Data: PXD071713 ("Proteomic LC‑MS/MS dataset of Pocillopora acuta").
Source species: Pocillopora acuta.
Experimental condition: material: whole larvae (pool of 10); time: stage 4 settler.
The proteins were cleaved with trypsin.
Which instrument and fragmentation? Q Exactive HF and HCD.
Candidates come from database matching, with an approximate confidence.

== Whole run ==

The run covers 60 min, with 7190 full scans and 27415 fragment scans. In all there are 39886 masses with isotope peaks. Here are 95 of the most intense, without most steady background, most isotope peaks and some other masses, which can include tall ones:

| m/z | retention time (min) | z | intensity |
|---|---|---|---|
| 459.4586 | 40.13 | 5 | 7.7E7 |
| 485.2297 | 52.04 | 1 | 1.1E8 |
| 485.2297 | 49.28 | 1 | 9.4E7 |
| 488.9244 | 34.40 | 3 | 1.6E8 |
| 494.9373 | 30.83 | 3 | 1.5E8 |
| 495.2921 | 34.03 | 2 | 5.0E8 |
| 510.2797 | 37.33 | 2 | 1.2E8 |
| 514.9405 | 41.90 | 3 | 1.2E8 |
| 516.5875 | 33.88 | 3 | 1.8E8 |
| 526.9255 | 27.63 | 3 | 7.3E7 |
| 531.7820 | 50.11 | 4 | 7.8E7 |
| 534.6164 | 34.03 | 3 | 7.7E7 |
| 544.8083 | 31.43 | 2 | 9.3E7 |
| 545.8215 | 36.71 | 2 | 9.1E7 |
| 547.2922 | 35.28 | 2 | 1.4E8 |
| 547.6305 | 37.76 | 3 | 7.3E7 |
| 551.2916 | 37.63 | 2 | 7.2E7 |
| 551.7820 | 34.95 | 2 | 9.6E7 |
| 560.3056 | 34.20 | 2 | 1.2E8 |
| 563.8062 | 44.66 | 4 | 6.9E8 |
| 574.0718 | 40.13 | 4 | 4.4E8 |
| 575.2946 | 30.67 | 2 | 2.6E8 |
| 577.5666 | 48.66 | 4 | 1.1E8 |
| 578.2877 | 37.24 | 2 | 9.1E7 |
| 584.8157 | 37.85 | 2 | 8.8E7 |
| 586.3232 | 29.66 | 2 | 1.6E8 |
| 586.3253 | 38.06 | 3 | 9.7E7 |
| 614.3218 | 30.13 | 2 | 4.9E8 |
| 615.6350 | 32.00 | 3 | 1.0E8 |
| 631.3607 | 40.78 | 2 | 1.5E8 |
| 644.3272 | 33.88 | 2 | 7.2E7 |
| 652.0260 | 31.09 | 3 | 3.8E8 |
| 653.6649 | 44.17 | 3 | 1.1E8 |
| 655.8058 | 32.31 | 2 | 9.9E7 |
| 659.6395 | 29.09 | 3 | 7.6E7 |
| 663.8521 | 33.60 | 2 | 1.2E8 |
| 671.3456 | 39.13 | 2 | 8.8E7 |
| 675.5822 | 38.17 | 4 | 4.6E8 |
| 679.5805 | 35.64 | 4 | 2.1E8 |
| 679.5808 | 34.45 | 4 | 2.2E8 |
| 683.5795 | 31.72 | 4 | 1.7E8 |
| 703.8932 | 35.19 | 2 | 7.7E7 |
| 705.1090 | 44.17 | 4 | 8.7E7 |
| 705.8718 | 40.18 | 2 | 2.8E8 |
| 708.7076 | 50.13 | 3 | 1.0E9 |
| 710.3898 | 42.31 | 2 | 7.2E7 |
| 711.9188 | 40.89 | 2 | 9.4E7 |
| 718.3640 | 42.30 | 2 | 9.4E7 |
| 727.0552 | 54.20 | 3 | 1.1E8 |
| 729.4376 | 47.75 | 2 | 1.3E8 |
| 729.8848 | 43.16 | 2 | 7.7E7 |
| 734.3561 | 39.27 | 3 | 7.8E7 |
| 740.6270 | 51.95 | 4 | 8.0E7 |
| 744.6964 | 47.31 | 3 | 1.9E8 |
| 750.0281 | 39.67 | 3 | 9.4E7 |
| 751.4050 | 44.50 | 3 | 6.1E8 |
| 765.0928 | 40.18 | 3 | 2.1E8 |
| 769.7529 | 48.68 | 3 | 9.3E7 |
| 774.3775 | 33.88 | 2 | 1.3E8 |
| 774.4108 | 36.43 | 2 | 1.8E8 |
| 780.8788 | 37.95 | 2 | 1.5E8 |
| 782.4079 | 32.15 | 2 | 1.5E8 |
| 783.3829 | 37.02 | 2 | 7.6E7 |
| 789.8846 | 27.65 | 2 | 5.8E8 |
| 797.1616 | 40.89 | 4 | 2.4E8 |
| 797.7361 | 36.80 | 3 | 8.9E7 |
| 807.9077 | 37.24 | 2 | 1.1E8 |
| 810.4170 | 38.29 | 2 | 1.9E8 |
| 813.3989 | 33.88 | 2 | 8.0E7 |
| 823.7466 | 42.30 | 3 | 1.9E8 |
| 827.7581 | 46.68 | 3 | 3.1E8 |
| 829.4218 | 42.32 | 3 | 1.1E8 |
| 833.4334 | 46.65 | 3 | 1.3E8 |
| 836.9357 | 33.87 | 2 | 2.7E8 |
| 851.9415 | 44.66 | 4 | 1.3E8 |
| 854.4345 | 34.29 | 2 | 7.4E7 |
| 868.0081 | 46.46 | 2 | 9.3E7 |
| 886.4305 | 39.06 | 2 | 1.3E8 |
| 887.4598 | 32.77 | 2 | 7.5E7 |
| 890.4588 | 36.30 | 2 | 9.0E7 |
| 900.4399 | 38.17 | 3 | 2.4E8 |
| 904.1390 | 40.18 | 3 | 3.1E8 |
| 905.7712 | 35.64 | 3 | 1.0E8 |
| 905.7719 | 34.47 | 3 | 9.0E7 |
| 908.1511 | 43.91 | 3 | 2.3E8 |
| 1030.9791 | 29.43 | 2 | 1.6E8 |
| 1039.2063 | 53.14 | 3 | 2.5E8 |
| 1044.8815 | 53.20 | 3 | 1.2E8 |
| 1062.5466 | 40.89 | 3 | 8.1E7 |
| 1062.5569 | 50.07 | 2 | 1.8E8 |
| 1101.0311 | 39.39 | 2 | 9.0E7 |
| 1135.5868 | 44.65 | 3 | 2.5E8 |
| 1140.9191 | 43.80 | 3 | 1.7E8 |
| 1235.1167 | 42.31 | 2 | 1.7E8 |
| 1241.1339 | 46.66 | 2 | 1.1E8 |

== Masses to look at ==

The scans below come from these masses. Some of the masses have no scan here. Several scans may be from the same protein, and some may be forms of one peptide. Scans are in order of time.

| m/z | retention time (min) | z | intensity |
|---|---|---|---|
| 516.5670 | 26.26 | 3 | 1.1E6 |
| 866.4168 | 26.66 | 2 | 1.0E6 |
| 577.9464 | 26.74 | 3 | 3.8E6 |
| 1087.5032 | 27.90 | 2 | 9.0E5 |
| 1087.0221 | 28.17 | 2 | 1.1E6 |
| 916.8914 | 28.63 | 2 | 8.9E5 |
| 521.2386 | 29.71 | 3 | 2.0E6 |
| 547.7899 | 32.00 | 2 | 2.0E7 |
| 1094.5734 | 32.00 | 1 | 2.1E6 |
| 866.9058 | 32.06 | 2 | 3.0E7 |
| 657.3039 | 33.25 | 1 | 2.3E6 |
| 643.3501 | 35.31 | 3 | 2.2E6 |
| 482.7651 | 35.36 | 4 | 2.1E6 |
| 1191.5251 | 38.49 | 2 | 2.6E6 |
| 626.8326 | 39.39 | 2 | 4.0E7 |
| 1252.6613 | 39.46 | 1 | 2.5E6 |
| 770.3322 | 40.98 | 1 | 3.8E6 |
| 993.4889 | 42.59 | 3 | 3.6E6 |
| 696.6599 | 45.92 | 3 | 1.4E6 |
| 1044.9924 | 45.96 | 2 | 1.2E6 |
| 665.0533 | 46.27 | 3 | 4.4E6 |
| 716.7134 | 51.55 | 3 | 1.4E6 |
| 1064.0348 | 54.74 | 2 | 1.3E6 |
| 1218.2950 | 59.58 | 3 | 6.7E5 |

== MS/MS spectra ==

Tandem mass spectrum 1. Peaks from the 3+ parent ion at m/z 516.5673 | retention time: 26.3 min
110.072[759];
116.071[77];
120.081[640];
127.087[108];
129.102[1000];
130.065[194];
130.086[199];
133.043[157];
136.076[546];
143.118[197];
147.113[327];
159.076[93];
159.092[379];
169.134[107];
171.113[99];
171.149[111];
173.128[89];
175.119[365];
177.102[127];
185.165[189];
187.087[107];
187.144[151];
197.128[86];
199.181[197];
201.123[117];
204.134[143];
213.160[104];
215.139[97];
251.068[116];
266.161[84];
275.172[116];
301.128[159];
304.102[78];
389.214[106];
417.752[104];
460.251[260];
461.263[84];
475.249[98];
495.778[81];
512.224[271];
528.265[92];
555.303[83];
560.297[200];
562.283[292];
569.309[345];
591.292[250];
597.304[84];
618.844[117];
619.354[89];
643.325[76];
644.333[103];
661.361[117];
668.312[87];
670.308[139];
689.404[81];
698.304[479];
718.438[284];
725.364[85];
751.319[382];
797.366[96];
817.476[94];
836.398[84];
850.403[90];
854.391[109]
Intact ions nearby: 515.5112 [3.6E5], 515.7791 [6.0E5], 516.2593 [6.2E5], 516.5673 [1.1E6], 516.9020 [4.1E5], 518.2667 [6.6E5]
Candidate: HYGPGWVC(+57.02)MANAGK (99%)
Labelled peaks:
110.07: immonium H
129.10: y1-H2O
130.09: y1-NH3
133.04: immonium C(cam)
136.08: immonium Y
147.11: y1
159.09: immonium W
204.13: y2
275.17: y3
301.13: b2
389.21: y4
460.25: y5
512.22: b5
591.29: y6
670.31: a6
698.30: b6
751.32: y7
797.37: b7

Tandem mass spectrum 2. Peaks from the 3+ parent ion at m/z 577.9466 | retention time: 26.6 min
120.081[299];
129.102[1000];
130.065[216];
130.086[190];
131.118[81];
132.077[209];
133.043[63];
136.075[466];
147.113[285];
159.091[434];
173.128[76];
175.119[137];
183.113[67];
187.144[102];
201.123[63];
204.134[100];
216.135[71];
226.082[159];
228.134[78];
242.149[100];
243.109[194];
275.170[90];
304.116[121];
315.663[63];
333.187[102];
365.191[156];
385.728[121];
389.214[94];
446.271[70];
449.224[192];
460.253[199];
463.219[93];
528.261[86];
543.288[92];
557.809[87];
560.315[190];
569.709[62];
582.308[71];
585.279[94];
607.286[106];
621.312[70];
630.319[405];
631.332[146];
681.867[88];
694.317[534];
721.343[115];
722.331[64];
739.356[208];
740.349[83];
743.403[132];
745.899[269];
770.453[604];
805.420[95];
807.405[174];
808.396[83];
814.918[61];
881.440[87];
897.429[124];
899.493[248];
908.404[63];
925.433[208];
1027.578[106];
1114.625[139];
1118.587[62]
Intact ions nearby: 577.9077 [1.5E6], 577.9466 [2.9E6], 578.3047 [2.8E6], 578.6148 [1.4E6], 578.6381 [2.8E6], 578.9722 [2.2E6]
Candidate: LNHYGPGWLSM(+15.99)ANAGK (99%)
Labelled peaks:
129.10: y1-H2O
130.09: y1-NH3
136.08: immonium Y
147.11: y1
159.09: immonium W
204.13: y2
228.13: b2
243.11: int(NAG)
275.17: y3
365.19: b3
389.21: y4
460.25: y5
463.22: b8 2+
528.26: b4
543.29: y6-CH4SO
585.28: b5
607.29: y6
630.32: y7-CH4SO
694.32: y7
721.34: b7-H2O
722.33: b7-NH3
739.36: b7
743.40: y8-CH4SO
807.41: y8
908.40: b8-NH3
925.43: b8

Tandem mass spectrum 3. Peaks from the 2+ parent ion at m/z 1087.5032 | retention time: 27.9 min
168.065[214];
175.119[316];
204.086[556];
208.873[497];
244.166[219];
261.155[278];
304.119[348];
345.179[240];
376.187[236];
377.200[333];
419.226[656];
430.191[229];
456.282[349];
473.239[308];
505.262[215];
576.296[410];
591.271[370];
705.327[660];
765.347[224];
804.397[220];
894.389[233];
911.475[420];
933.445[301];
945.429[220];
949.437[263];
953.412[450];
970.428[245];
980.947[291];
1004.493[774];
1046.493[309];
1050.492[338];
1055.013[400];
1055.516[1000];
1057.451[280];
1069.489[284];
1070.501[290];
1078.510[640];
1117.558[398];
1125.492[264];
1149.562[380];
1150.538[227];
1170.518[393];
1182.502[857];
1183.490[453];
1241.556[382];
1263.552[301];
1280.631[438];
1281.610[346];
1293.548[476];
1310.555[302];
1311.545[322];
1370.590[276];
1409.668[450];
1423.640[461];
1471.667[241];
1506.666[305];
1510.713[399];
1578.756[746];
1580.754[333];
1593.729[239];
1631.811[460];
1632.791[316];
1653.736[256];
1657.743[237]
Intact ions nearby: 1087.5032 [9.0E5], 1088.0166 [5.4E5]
Candidate: VIKDFM(+15.99)IQGGDFTNGDGTGGK with an M+1 precursor (80%) or VIKDFM(+15.99)IQ(+0.98)GGDFTNGDGTGGK (5%)
A deamidated peptide is hard to tell from a heavier isotope of the unmodified one.
Labelled peaks (first sequence):
261.16: y3
345.18: y4-NH3
419.23: y5
456.28: b4
591.27: y7
705.33: y8
980.95: y19 2+
1055.01: precursor-CH4SO 2+
1055.52: precursor-CH4SO 2+ M+1
1078.51: precursor-NH3 2+
1125.49: y12
1182.50: y13
1293.55: y14-NH3
1310.56: y14
1423.64: y15

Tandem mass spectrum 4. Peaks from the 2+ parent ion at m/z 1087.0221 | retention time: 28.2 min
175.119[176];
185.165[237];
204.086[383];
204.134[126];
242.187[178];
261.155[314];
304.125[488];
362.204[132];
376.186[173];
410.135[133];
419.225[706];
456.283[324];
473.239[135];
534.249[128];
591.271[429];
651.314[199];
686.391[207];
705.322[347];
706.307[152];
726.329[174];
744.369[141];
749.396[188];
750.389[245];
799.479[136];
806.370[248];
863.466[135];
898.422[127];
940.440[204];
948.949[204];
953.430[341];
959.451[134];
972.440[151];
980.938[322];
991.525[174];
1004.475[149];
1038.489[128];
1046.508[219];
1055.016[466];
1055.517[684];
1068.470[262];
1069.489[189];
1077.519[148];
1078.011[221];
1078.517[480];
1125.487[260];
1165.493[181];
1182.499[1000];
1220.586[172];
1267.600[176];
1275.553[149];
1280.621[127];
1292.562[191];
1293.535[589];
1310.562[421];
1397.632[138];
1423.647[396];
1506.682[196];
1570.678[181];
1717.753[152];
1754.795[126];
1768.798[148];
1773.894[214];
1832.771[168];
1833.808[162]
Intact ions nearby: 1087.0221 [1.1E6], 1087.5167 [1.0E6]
Candidate: VIKDFM(+15.99)IQGGDFTNGDGTGGK (90%)
Labelled peaks:
185.17: a2
204.13: y2
242.19: int(IK)
261.16: y3
362.20: y4
410.14: int(DFM(+15.99))
419.23: y5
456.28: b4
534.25: y6
591.27: y7
686.39: b6-CH4SO
705.32: y8
750.39: b6
806.37: y9
863.47: b7
953.43: y10
972.44: y19-NH3 2+
980.94: y19 2+
991.53: b8
1055.02: precursor-CH4SO 2+
1055.52: precursor-CH4SO 2+ M+1
1068.47: y11
1078.01: precursor-H2O 2+
1078.52: precursor-NH3 2+
1125.49: y12
1165.49: y13-NH3
1182.50: y13
1220.59: b11
1292.56: y14-H2O
1293.54: y14-NH3
1310.56: y14
1423.65: y15
1506.68: y16-CH4SO
1570.68: y16
1717.75: y17
1754.80: b16
1832.77: y18

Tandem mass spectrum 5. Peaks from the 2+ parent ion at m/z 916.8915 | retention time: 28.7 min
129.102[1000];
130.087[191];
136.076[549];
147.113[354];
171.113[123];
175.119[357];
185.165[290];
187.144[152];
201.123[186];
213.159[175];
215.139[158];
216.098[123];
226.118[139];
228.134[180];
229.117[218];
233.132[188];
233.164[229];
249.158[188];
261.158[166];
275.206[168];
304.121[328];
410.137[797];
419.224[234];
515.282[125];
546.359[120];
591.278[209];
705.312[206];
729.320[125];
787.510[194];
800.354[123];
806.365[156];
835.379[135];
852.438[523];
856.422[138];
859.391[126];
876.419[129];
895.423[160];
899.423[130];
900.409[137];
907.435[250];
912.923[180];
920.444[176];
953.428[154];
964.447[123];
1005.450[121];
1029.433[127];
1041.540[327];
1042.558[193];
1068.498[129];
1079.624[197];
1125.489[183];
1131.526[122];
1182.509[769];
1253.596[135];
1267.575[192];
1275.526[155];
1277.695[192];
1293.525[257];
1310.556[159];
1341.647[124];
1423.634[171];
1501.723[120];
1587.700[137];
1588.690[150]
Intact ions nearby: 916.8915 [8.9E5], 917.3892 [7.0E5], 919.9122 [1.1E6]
Relative to scan 4, the neutral mass is about 340.26 Da lighter. The peaks in common include scan 4's y7, y8, y9, y10, y12, y13, y14 and y15. Shifted by that mass: scan 4's b6 to 410.14 (b3 here).
Candidate: DFM(+15.99)IQGGDFTNGDGTGGK (99%)
Labelled peaks:
129.10: y1-H2O
130.09: y1-NH3
147.11: y1
216.10: int(GTG)
261.16: y3
410.14: b3
419.22: y5
591.28: y7
705.31: y8
806.37: y9
859.39: y17 2+
953.43: y10
1125.49: y12
1182.51: y13
1293.53: y14-NH3
1310.56: y14
1423.63: y15
Apparently also in the isolation window: IFSEHDADNSGTMDM(+15.99)YELQSALKK, charge 3, m/z 916.09; its peaks: y2 275.21, y5 546.36, b6 729.32, b7 800.35, b9 1029.43

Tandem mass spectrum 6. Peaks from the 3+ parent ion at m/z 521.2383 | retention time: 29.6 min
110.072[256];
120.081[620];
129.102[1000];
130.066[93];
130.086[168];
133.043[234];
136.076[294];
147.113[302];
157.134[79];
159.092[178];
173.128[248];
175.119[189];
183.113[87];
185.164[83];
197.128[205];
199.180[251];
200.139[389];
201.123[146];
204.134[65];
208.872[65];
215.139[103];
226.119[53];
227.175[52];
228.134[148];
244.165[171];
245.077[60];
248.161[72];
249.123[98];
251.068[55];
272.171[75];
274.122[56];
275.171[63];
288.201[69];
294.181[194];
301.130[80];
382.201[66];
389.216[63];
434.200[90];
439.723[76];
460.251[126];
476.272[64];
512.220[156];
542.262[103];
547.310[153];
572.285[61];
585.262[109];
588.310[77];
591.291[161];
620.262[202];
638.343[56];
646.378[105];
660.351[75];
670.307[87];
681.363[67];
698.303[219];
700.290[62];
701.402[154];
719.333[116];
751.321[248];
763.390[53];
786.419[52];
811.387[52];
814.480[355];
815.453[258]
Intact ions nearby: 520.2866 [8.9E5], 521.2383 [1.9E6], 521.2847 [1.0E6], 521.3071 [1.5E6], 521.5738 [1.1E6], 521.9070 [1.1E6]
Candidate: HYGPGWLC(+57.02)MANAGK (99%)
Labelled peaks:
110.07: immonium H
129.10: y1-H2O
130.09: y1-NH3
133.04: immonium C(cam)
136.08: immonium Y
147.11: y1
159.09: immonium W
204.13: y2
275.17: y3
301.13: b2
389.22: y4
460.25: y5
512.22: b5
591.29: y6
670.31: a6
698.30: b6
751.32: y7
811.39: b7

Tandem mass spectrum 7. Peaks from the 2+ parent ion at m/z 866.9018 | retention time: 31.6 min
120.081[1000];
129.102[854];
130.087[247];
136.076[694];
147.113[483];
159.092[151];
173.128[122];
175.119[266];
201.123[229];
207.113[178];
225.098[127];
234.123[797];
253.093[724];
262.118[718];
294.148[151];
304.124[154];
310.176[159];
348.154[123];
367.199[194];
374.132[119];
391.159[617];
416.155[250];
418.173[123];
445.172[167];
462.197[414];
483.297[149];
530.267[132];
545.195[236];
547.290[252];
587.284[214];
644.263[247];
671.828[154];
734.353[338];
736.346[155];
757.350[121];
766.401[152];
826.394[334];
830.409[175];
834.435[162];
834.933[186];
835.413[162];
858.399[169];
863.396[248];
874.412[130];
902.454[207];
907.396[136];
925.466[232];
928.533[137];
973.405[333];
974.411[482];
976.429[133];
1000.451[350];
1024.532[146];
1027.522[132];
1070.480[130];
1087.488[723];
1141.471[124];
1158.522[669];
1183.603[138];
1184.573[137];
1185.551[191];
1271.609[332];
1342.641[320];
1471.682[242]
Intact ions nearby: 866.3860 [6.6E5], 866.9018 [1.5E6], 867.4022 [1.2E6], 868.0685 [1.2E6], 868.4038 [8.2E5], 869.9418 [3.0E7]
Candidate: NFEALASHEFGYGYK (99%)
Labelled peaks:
120.08: immonium F
129.10: y1-H2O
130.09: y1-NH3
136.08: immonium Y
147.11: y1
225.10: int(SH)
234.12: a2
262.12: b2
310.18: y2
348.15: int(FEA)
367.20: y3
374.13: b3-NH3
391.16: b3
445.17: b4-NH3
462.20: b4
530.27: y4
587.28: y5
671.83: y12 2+
734.35: y6
736.35: y13 2+
858.40: precursor-NH3 2+
863.40: y7
1000.45: y8
1087.49: y9
1158.52: y10
1185.55: b11-H2O
1271.61: y11
1342.64: y12
1471.68: y13

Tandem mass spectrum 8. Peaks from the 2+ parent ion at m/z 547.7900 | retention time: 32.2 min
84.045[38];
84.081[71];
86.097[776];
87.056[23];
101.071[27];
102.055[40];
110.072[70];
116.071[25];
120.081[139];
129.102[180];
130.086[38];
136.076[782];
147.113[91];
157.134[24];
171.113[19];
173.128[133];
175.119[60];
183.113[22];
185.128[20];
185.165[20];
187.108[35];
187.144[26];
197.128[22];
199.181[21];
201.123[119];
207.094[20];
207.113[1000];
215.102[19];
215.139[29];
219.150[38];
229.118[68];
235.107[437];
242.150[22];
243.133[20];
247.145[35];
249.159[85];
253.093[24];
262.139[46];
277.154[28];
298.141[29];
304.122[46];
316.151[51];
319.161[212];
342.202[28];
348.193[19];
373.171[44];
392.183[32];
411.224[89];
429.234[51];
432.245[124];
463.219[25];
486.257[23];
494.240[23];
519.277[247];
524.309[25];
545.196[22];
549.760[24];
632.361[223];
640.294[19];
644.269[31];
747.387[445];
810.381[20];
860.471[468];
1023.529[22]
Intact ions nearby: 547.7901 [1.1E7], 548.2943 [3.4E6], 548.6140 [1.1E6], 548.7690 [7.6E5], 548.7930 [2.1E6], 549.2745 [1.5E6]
Candidate: AYLDISIGDK (99%)
Labelled peaks:
84.08: immonium K-NH3
86.10: immonium L/I
129.10: y1-H2O
130.09: y1-NH3
136.08: immonium Y
147.11: y1
171.11: int(IG)
173.13: int(IS-CO)
183.11: int(IS-H2O)
201.12: int(IS)
207.11: a2
229.12: int(LD)
235.11: b2
249.16: int(YL-CO)
262.14: y2
277.15: int(YL)
298.14: int(DIS-H2O)
316.15: int(DIS)
319.16: y3
342.20: int(LDI)
348.19: b3
373.17: int(SIGD)
392.18: int(YLD)
429.23: int(LDIS)
432.25: y4
463.22: b4
519.28: y5
632.36: y6
747.39: y7
860.47: y8
1023.53: y9

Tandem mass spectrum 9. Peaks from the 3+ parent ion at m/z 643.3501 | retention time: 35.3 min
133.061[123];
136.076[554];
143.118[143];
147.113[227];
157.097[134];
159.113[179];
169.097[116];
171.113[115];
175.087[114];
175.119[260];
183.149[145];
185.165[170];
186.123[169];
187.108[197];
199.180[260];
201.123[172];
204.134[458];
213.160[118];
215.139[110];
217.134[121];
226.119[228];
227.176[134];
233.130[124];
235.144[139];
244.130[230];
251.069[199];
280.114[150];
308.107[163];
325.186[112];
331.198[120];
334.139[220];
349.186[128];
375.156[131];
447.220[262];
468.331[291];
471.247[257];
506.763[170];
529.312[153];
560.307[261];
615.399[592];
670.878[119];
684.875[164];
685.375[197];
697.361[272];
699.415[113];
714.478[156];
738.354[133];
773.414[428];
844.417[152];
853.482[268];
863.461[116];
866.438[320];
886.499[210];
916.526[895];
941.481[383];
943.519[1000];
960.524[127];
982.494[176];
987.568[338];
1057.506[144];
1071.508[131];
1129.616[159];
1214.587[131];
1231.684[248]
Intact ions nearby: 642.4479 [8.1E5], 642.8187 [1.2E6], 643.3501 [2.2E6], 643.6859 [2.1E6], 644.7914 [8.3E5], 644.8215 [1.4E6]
Candidate: RLVVFVSDAPFHIAGDGK (99%)
Labelled peaks:
147.11: y1
186.12: y2-H2O
187.11: y2-NH3
204.13: y2
349.19: y7 2+
447.22: y5
468.33: b4
471.25: y9 2+
506.76: y10 2+
560.31: y6
615.40: b5
684.88: b12 2+
685.38: b12 2+ M+1
697.36: y7
916.53: b8
941.48: y9
987.57: b9
1214.59: y12
1231.68: b11

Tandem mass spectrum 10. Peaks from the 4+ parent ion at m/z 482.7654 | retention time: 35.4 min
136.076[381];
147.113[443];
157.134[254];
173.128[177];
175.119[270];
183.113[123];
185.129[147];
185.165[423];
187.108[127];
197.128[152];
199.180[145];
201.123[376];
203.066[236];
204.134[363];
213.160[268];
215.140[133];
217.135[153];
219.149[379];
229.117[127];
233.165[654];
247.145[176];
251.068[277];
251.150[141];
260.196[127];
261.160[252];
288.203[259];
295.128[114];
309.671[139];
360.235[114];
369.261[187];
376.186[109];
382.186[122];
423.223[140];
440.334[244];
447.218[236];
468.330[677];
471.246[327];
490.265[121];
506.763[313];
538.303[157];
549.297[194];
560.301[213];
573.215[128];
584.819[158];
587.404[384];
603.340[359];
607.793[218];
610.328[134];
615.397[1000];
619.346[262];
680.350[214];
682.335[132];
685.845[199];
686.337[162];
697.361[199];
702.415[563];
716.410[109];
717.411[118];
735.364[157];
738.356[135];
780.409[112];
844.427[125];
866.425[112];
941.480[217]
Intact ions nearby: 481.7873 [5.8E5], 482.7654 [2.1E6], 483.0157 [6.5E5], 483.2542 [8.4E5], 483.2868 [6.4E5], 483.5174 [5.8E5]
Same neutral mass as scan 9, in a different charge state and at about the same time. The peaks in common include that scan's y1, y2, y5, y6, y7, y9, y9 2+ and y10 2+.
Candidate: RLVVFVSDAPFHIAGDGK (99%)
Labelled peaks:
147.11: y1
187.11: y2-NH3
204.13: y2
369.26: b3
376.19: y4
382.19: int(PFH)
440.33: a4
447.22: y5
468.33: b4
471.25: y9 2+
506.76: y10 2+
560.30: y6
587.40: a5
607.79: y12 2+
615.40: b5
697.36: y7
780.41: y15 2+
844.43: y8
941.48: y9

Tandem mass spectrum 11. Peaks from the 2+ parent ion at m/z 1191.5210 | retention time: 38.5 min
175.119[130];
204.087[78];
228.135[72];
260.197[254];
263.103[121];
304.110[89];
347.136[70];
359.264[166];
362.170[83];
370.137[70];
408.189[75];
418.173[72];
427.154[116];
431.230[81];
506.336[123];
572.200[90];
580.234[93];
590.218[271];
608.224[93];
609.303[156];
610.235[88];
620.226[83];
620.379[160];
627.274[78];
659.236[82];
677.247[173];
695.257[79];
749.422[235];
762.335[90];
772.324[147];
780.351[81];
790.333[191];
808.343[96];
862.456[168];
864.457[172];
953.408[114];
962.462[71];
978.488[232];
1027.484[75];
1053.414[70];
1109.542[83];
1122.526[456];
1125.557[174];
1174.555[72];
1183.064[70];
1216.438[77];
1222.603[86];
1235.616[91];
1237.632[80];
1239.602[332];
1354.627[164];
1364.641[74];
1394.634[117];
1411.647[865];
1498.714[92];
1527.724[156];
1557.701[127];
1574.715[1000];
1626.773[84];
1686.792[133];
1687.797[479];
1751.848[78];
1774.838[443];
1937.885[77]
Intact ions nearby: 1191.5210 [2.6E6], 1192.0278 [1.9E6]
Candidate: GDGTGGYSIYGDNFNDENFVLK (90%)
Labelled peaks:
260.20: y2
359.26: y3
370.14: b5-H2O
427.15: b6-H2O
506.34: y4
580.23: a7
590.22: b7-H2O
608.22: b7
620.38: y5
677.25: b8-H2O
695.26: b8
749.42: y6
780.35: a9
790.33: b9-H2O
808.34: b9
864.46: y7
953.41: b10-H2O
978.49: y8
1125.56: y9
1239.60: y10
1354.63: y11
1394.63: y12-NH3
1411.65: y12
1557.70: y13-NH3
1574.72: y13
1687.80: y14
1774.84: y15
1937.89: y16

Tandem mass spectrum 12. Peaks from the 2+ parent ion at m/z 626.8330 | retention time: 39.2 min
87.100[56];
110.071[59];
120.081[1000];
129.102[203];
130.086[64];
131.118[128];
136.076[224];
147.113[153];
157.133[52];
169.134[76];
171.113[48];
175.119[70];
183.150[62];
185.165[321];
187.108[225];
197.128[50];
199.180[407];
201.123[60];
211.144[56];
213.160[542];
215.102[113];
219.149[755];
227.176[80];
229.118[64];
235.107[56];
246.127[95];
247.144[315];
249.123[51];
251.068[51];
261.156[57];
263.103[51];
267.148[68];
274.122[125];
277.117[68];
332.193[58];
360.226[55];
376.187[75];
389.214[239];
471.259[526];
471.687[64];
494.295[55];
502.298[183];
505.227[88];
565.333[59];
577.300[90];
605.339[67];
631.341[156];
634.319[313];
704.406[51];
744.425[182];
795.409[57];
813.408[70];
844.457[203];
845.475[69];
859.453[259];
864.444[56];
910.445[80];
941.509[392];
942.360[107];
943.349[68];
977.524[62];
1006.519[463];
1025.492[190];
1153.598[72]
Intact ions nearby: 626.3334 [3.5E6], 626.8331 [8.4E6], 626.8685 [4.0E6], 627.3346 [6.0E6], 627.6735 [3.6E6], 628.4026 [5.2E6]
Candidate: VFFDIEIGGQK (99%)
Labelled peaks:
120.08: immonium F
129.10: y1-H2O
130.09: y1-NH3
147.11: y1
219.15: a2
247.14: b2
332.19: y3
376.19: int(FDI)
389.21: y4
502.30: y5
505.23: int(FDIE)
577.30: y10 2+
631.34: y6
744.43: y7
859.45: y8
864.44: b7
1006.52: y9
1153.60: y10

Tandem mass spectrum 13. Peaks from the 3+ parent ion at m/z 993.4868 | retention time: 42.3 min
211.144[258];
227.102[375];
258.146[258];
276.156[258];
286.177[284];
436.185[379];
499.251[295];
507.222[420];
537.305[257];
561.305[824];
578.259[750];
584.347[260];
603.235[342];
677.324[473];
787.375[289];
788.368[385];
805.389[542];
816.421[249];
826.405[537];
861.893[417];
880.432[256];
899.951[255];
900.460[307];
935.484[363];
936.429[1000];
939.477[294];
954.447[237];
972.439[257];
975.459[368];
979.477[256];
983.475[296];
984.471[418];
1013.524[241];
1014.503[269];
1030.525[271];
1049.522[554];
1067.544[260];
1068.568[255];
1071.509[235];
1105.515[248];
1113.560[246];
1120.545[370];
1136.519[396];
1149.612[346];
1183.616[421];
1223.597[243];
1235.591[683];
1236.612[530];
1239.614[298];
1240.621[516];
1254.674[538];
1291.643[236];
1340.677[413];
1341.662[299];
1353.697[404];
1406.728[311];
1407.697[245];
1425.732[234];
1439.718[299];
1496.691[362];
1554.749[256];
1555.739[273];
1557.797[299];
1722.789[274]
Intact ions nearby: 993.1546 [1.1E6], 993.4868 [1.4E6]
Candidate: IKDQVISGNLDAPEGGFDALMQVAAC(+57.02)EK with an M+2 precursor (99%)
Labelled peaks:
258.15: y2-H2O
276.16: y2
436.19: y3
507.22: y4
578.26: y5
584.35: b5
677.32: y6
787.38: y7-H2O
788.37: y7-NH3
805.39: y7
861.89: y16 2+
936.43: y8
1049.52: y9
1120.55: y10
1183.62: b11
1235.59: y11
1254.67: b12
1496.69: y14
1722.79: y16

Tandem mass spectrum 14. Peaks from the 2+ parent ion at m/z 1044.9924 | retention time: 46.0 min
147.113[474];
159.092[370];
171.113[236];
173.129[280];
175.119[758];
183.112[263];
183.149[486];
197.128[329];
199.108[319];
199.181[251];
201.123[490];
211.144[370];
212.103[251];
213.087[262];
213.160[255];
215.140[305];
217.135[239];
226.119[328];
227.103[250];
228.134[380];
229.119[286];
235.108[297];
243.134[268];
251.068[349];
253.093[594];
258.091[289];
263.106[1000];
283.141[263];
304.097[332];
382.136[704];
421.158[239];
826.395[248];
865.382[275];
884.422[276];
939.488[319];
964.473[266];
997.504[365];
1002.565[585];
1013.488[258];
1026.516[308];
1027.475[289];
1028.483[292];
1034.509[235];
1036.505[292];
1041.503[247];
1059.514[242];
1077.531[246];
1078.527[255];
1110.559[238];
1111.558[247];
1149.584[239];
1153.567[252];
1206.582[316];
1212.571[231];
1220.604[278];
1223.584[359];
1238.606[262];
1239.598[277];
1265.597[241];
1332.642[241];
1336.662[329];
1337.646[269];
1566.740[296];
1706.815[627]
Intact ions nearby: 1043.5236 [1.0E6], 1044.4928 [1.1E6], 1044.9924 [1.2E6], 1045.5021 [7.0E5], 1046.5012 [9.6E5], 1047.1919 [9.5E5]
Candidate: DHEPC(+57.02)IIFMDEIDAIGGR with an M+1 precursor (45%)
Labelled peaks:
175.12: y1
253.09: b2
382.14: b3
865.38: b7
1223.58: y11
1336.66: y12
1706.82: y15

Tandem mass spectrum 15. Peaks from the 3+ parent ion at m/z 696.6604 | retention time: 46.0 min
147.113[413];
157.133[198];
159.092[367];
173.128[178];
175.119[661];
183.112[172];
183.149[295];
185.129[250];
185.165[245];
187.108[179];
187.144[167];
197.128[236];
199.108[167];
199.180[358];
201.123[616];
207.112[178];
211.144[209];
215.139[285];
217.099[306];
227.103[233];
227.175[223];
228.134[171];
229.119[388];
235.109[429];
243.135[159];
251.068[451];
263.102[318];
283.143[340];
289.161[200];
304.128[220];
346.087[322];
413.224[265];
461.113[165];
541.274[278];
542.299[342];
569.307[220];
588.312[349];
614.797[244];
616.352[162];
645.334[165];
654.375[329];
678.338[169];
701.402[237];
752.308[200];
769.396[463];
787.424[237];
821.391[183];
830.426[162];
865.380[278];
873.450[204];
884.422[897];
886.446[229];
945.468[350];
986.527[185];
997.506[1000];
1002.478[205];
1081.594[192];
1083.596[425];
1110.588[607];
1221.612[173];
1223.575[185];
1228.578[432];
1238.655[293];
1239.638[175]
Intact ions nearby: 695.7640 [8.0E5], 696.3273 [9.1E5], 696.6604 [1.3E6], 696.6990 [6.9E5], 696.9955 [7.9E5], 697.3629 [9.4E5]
Candidate: FDDDDLQQLLDDIQTHR with an M+1 precursor (90%)
Labelled peaks:
175.12: y1
235.11: a2
263.10: b2
346.09: int(DDD)
413.22: y3
461.11: int(DDDD)
654.38: y5
769.40: y6
884.42: y7
997.51: y8
1110.59: y9
1221.61: y10-NH3
1238.66: y10

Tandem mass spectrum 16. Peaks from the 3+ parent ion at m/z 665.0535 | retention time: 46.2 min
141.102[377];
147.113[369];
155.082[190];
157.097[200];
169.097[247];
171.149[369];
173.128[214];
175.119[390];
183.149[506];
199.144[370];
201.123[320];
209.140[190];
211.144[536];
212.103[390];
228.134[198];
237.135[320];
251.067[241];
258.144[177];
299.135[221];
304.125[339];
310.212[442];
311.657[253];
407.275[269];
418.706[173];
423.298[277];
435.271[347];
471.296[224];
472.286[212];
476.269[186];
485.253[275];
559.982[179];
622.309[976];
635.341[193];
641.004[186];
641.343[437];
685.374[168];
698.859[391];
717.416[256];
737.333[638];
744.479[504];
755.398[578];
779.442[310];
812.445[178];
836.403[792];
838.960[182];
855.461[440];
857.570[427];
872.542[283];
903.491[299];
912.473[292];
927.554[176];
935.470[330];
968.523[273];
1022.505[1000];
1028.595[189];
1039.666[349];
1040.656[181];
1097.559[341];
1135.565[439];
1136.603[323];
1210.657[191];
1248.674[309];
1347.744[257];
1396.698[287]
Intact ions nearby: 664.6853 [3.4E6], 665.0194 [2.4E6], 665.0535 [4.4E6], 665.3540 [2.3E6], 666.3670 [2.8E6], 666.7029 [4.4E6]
Candidate: no confident match
A peptide near this m/z would explain some peaks: APNSLLDALENHLQSLEK, charge 3, m/z 664.68; its peaks: y1 147.11, b2 169.10, y4 476.27, y6 717.42, y8 968.52, y9 1097.56, y12 1396.70

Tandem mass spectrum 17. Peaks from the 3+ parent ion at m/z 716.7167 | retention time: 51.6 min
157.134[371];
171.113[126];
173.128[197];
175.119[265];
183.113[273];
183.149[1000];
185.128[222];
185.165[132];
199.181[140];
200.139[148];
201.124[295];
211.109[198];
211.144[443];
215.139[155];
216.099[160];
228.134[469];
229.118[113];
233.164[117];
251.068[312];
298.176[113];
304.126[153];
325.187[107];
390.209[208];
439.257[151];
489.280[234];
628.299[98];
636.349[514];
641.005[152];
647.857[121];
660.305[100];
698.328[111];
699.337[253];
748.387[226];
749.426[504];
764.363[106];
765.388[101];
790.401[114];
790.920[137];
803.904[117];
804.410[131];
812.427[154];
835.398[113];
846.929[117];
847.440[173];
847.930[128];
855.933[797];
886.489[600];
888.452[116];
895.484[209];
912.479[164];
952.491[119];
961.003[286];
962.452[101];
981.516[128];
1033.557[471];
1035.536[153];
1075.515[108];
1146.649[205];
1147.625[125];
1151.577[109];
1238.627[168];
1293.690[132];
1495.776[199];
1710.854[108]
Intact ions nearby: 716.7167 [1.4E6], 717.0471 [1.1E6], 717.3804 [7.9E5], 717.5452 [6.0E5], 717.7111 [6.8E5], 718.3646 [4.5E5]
Candidate: LNPISQSDFLFHLFVTNR (90%)
Labelled peaks:
173.13: int(IS-CO)
175.12: y1
183.11: int(IS-H2O)
183.15: int(PI-CO)
200.14: a2
201.12: int(IS)
211.11: b2-NH3
211.14: int(PI)
216.10: int(SQ)
228.13: b2
298.18: int(PIS)
325.19: b3
390.21: y3
489.28: y4
636.35: y5
641.01: y16 3+
748.39: y12 2+
749.43: y6
803.90: y13-NH3 2+
804.41: y13-NH3 2+ M+1
812.43: y13 2+
846.93: y14-H2O 2+
855.93: y14 2+
886.49: y7
912.48: y15 2+
952.49: y16-NH3 2+
961.00: y16 2+
1033.56: y8
1146.65: y9
1293.69: y10
1495.78: y12
1710.85: y14

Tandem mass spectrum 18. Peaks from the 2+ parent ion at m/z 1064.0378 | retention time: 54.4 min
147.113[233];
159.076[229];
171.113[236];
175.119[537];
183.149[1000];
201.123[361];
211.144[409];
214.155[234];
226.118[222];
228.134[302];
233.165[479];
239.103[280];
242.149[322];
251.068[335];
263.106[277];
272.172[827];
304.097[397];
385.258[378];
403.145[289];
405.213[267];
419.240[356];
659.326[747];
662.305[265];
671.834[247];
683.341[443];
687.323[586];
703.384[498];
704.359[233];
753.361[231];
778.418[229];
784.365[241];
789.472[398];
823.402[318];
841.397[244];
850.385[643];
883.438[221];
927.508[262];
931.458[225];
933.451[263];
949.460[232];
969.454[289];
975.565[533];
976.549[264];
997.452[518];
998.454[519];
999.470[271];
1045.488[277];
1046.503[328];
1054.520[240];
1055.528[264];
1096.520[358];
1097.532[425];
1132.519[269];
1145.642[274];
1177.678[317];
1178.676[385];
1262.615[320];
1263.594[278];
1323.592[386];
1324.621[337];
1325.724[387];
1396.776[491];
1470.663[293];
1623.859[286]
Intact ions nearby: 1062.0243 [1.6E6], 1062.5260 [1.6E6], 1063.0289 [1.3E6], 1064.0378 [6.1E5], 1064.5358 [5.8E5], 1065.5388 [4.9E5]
Candidate: unassigned

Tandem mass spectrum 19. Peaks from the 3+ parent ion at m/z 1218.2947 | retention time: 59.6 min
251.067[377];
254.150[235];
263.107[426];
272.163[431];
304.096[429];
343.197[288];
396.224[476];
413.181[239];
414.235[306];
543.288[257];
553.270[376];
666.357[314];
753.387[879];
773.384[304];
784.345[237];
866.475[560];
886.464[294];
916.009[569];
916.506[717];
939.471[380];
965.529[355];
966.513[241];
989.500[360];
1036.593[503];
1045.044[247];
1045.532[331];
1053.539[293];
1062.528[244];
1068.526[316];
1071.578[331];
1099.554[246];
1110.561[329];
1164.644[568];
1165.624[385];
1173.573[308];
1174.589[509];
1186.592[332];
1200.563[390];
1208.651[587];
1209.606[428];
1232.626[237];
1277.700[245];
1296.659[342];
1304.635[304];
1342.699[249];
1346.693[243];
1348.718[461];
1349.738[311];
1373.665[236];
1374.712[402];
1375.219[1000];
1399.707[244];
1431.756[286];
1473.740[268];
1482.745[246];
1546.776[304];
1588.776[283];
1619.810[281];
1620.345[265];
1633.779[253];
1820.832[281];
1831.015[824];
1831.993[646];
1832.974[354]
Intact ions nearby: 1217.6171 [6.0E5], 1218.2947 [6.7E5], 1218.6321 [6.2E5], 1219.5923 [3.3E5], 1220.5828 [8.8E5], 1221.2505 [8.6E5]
Candidate: SLAAAFETIGTLEEIQM(+15.99)PQN(+0.98)GILHEGVAALAEALK (55%) or SLAAAFETIGTLEEIQ(+0.98)M(+15.99)PQNGILHEGVAALAEALK (15%) or SLAAAFETIGTLEEIQM(+15.99)PQ(+0.98)NGILHEGVAALAEALK (10%)
The peaks do not settle the modification site.
Labelled peaks (first sequence):
254.15: b3-H2O
272.16: b3
343.20: b4
396.22: b5-H2O
414.24: b5
543.29: b6-H2O
773.38: b8-H2O
886.46: b9-H2O
916.51: y18 2+
1045.04: y20-H2O 2+
1045.53: y20-NH3 2+
1062.53: b11
1208.65: y12
1346.69: y25 2+
1375.22: y26 2+
1431.76: y27 2+
1473.74: y28-NH3 2+
1546.78: b15
1588.78: b31-NH3 2+
1620.35: y30 2+
1831.99: y18

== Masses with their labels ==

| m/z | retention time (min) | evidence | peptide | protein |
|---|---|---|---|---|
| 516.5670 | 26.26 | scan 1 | HYGPGWVC(+57.02)MANAGK | peptidylprolyl isomerase (A0A3M6TUJ7) |
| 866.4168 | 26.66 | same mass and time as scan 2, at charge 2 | LNHYGPGWLSM(+15.99)ANAGK | a variant or close relative of peptidylprolyl isomerase (A0A3M6TUJ7) |
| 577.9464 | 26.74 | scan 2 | LNHYGPGWLSM(+15.99)ANAGK | a variant or close relative of peptidylprolyl isomerase (A0A3M6TUJ7) |
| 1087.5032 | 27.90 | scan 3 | VIKDFM(+15.99)IQGGDFTNGDGTGGK with an M+1 precursor (uncertain) | peptidylprolyl isomerase (A0A3M6TUJ7) |
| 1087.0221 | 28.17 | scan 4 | VIKDFM(+15.99)IQGGDFTNGDGTGGK | peptidylprolyl isomerase (A0A3M6TUJ7) |
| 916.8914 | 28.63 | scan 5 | DFM(+15.99)IQGGDFTNGDGTGGK | peptidylprolyl isomerase (A0A3M6TUJ7) |
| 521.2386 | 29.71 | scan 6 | HYGPGWLC(+57.02)MANAGK | peptidylprolyl isomerase (A0A3M6TUJ7) |
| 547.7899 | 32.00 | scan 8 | AYLDISIGDK | peptidylprolyl isomerase (A0A3M6TUJ7) |
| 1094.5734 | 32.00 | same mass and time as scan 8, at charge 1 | AYLDISIGDK | peptidylprolyl isomerase (A0A3M6TUJ7) |
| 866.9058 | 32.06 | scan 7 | NFEALASHEFGYGYK | peptidylprolyl isomerase (A0A3M6TUJ7) |
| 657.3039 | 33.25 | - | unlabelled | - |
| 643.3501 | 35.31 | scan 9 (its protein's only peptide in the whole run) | RLVVFVSDAPFHIAGDGK | Integrin beta (A0A3M6U5J8) (rests on one peptide) |
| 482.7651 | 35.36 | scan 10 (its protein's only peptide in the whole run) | RLVVFVSDAPFHIAGDGK | Integrin beta (A0A3M6U5J8) (rests on one peptide) |
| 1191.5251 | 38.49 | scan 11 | GDGTGGYSIYGDNFNDENFVLK | peptidylprolyl isomerase (A0A3M6TUJ7) |
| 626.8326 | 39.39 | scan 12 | VFFDIEIGGQK | peptidylprolyl isomerase (A0A3M6TUJ7) |
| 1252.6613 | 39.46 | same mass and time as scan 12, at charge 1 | VFFDIEIGGQK | peptidylprolyl isomerase (A0A3M6TUJ7) |
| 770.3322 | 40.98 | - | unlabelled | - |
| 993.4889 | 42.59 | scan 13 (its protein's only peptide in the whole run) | IKDQVISGNLDAPEGGFDALMQVAAC(+57.02)EK with an M+2 precursor | Integrin beta (A0A3M6U5J8) (rests on one peptide) |
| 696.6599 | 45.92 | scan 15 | FDDDDLQQLLDDIQTHR with an M+1 precursor | - |
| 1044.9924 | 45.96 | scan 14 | DHEPC(+57.02)IIFMDEIDAIGGR with an M+1 precursor (only a guess) | AAA+ ATPase domain-containing protein (A0A3M6TL43), if the peptide is right |
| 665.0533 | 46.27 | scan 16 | unlabelled | - |
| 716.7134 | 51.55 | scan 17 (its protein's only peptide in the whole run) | LNPISQSDFLFHLFVTNR | Small ribosomal subunit protein mS31 (A0A3M6UKY2) (rests on one peptide) |
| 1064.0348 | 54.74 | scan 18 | unlabelled | - |
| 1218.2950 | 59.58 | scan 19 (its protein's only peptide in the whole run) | SLAAAFETIGTLEEIQM(+15.99)PQN(+0.98)GILHEGVAALAEALK (uncertain) | Ran-GTPase activating protein 1 C-terminal domain-containing protein (A0A3M6U814), if the peptide is right (rests on one peptide) |

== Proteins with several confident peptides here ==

- Scans 1, 2, 3, 4, 5, 6, 7, 8, 11 and 12: 9 peptides of peptidylprolyl isomerase (pdam_00014048, A0A3M6TUJ7, Pocillopora damicornis) or of its close relatives.
- Scans 9, 10 and 13: 2 peptides of Integrin beta (pdam_00001495, A0A3M6U5J8, Pocillopora damicornis). These scans cover residues 267-294 and 306-323 of its 857 residues.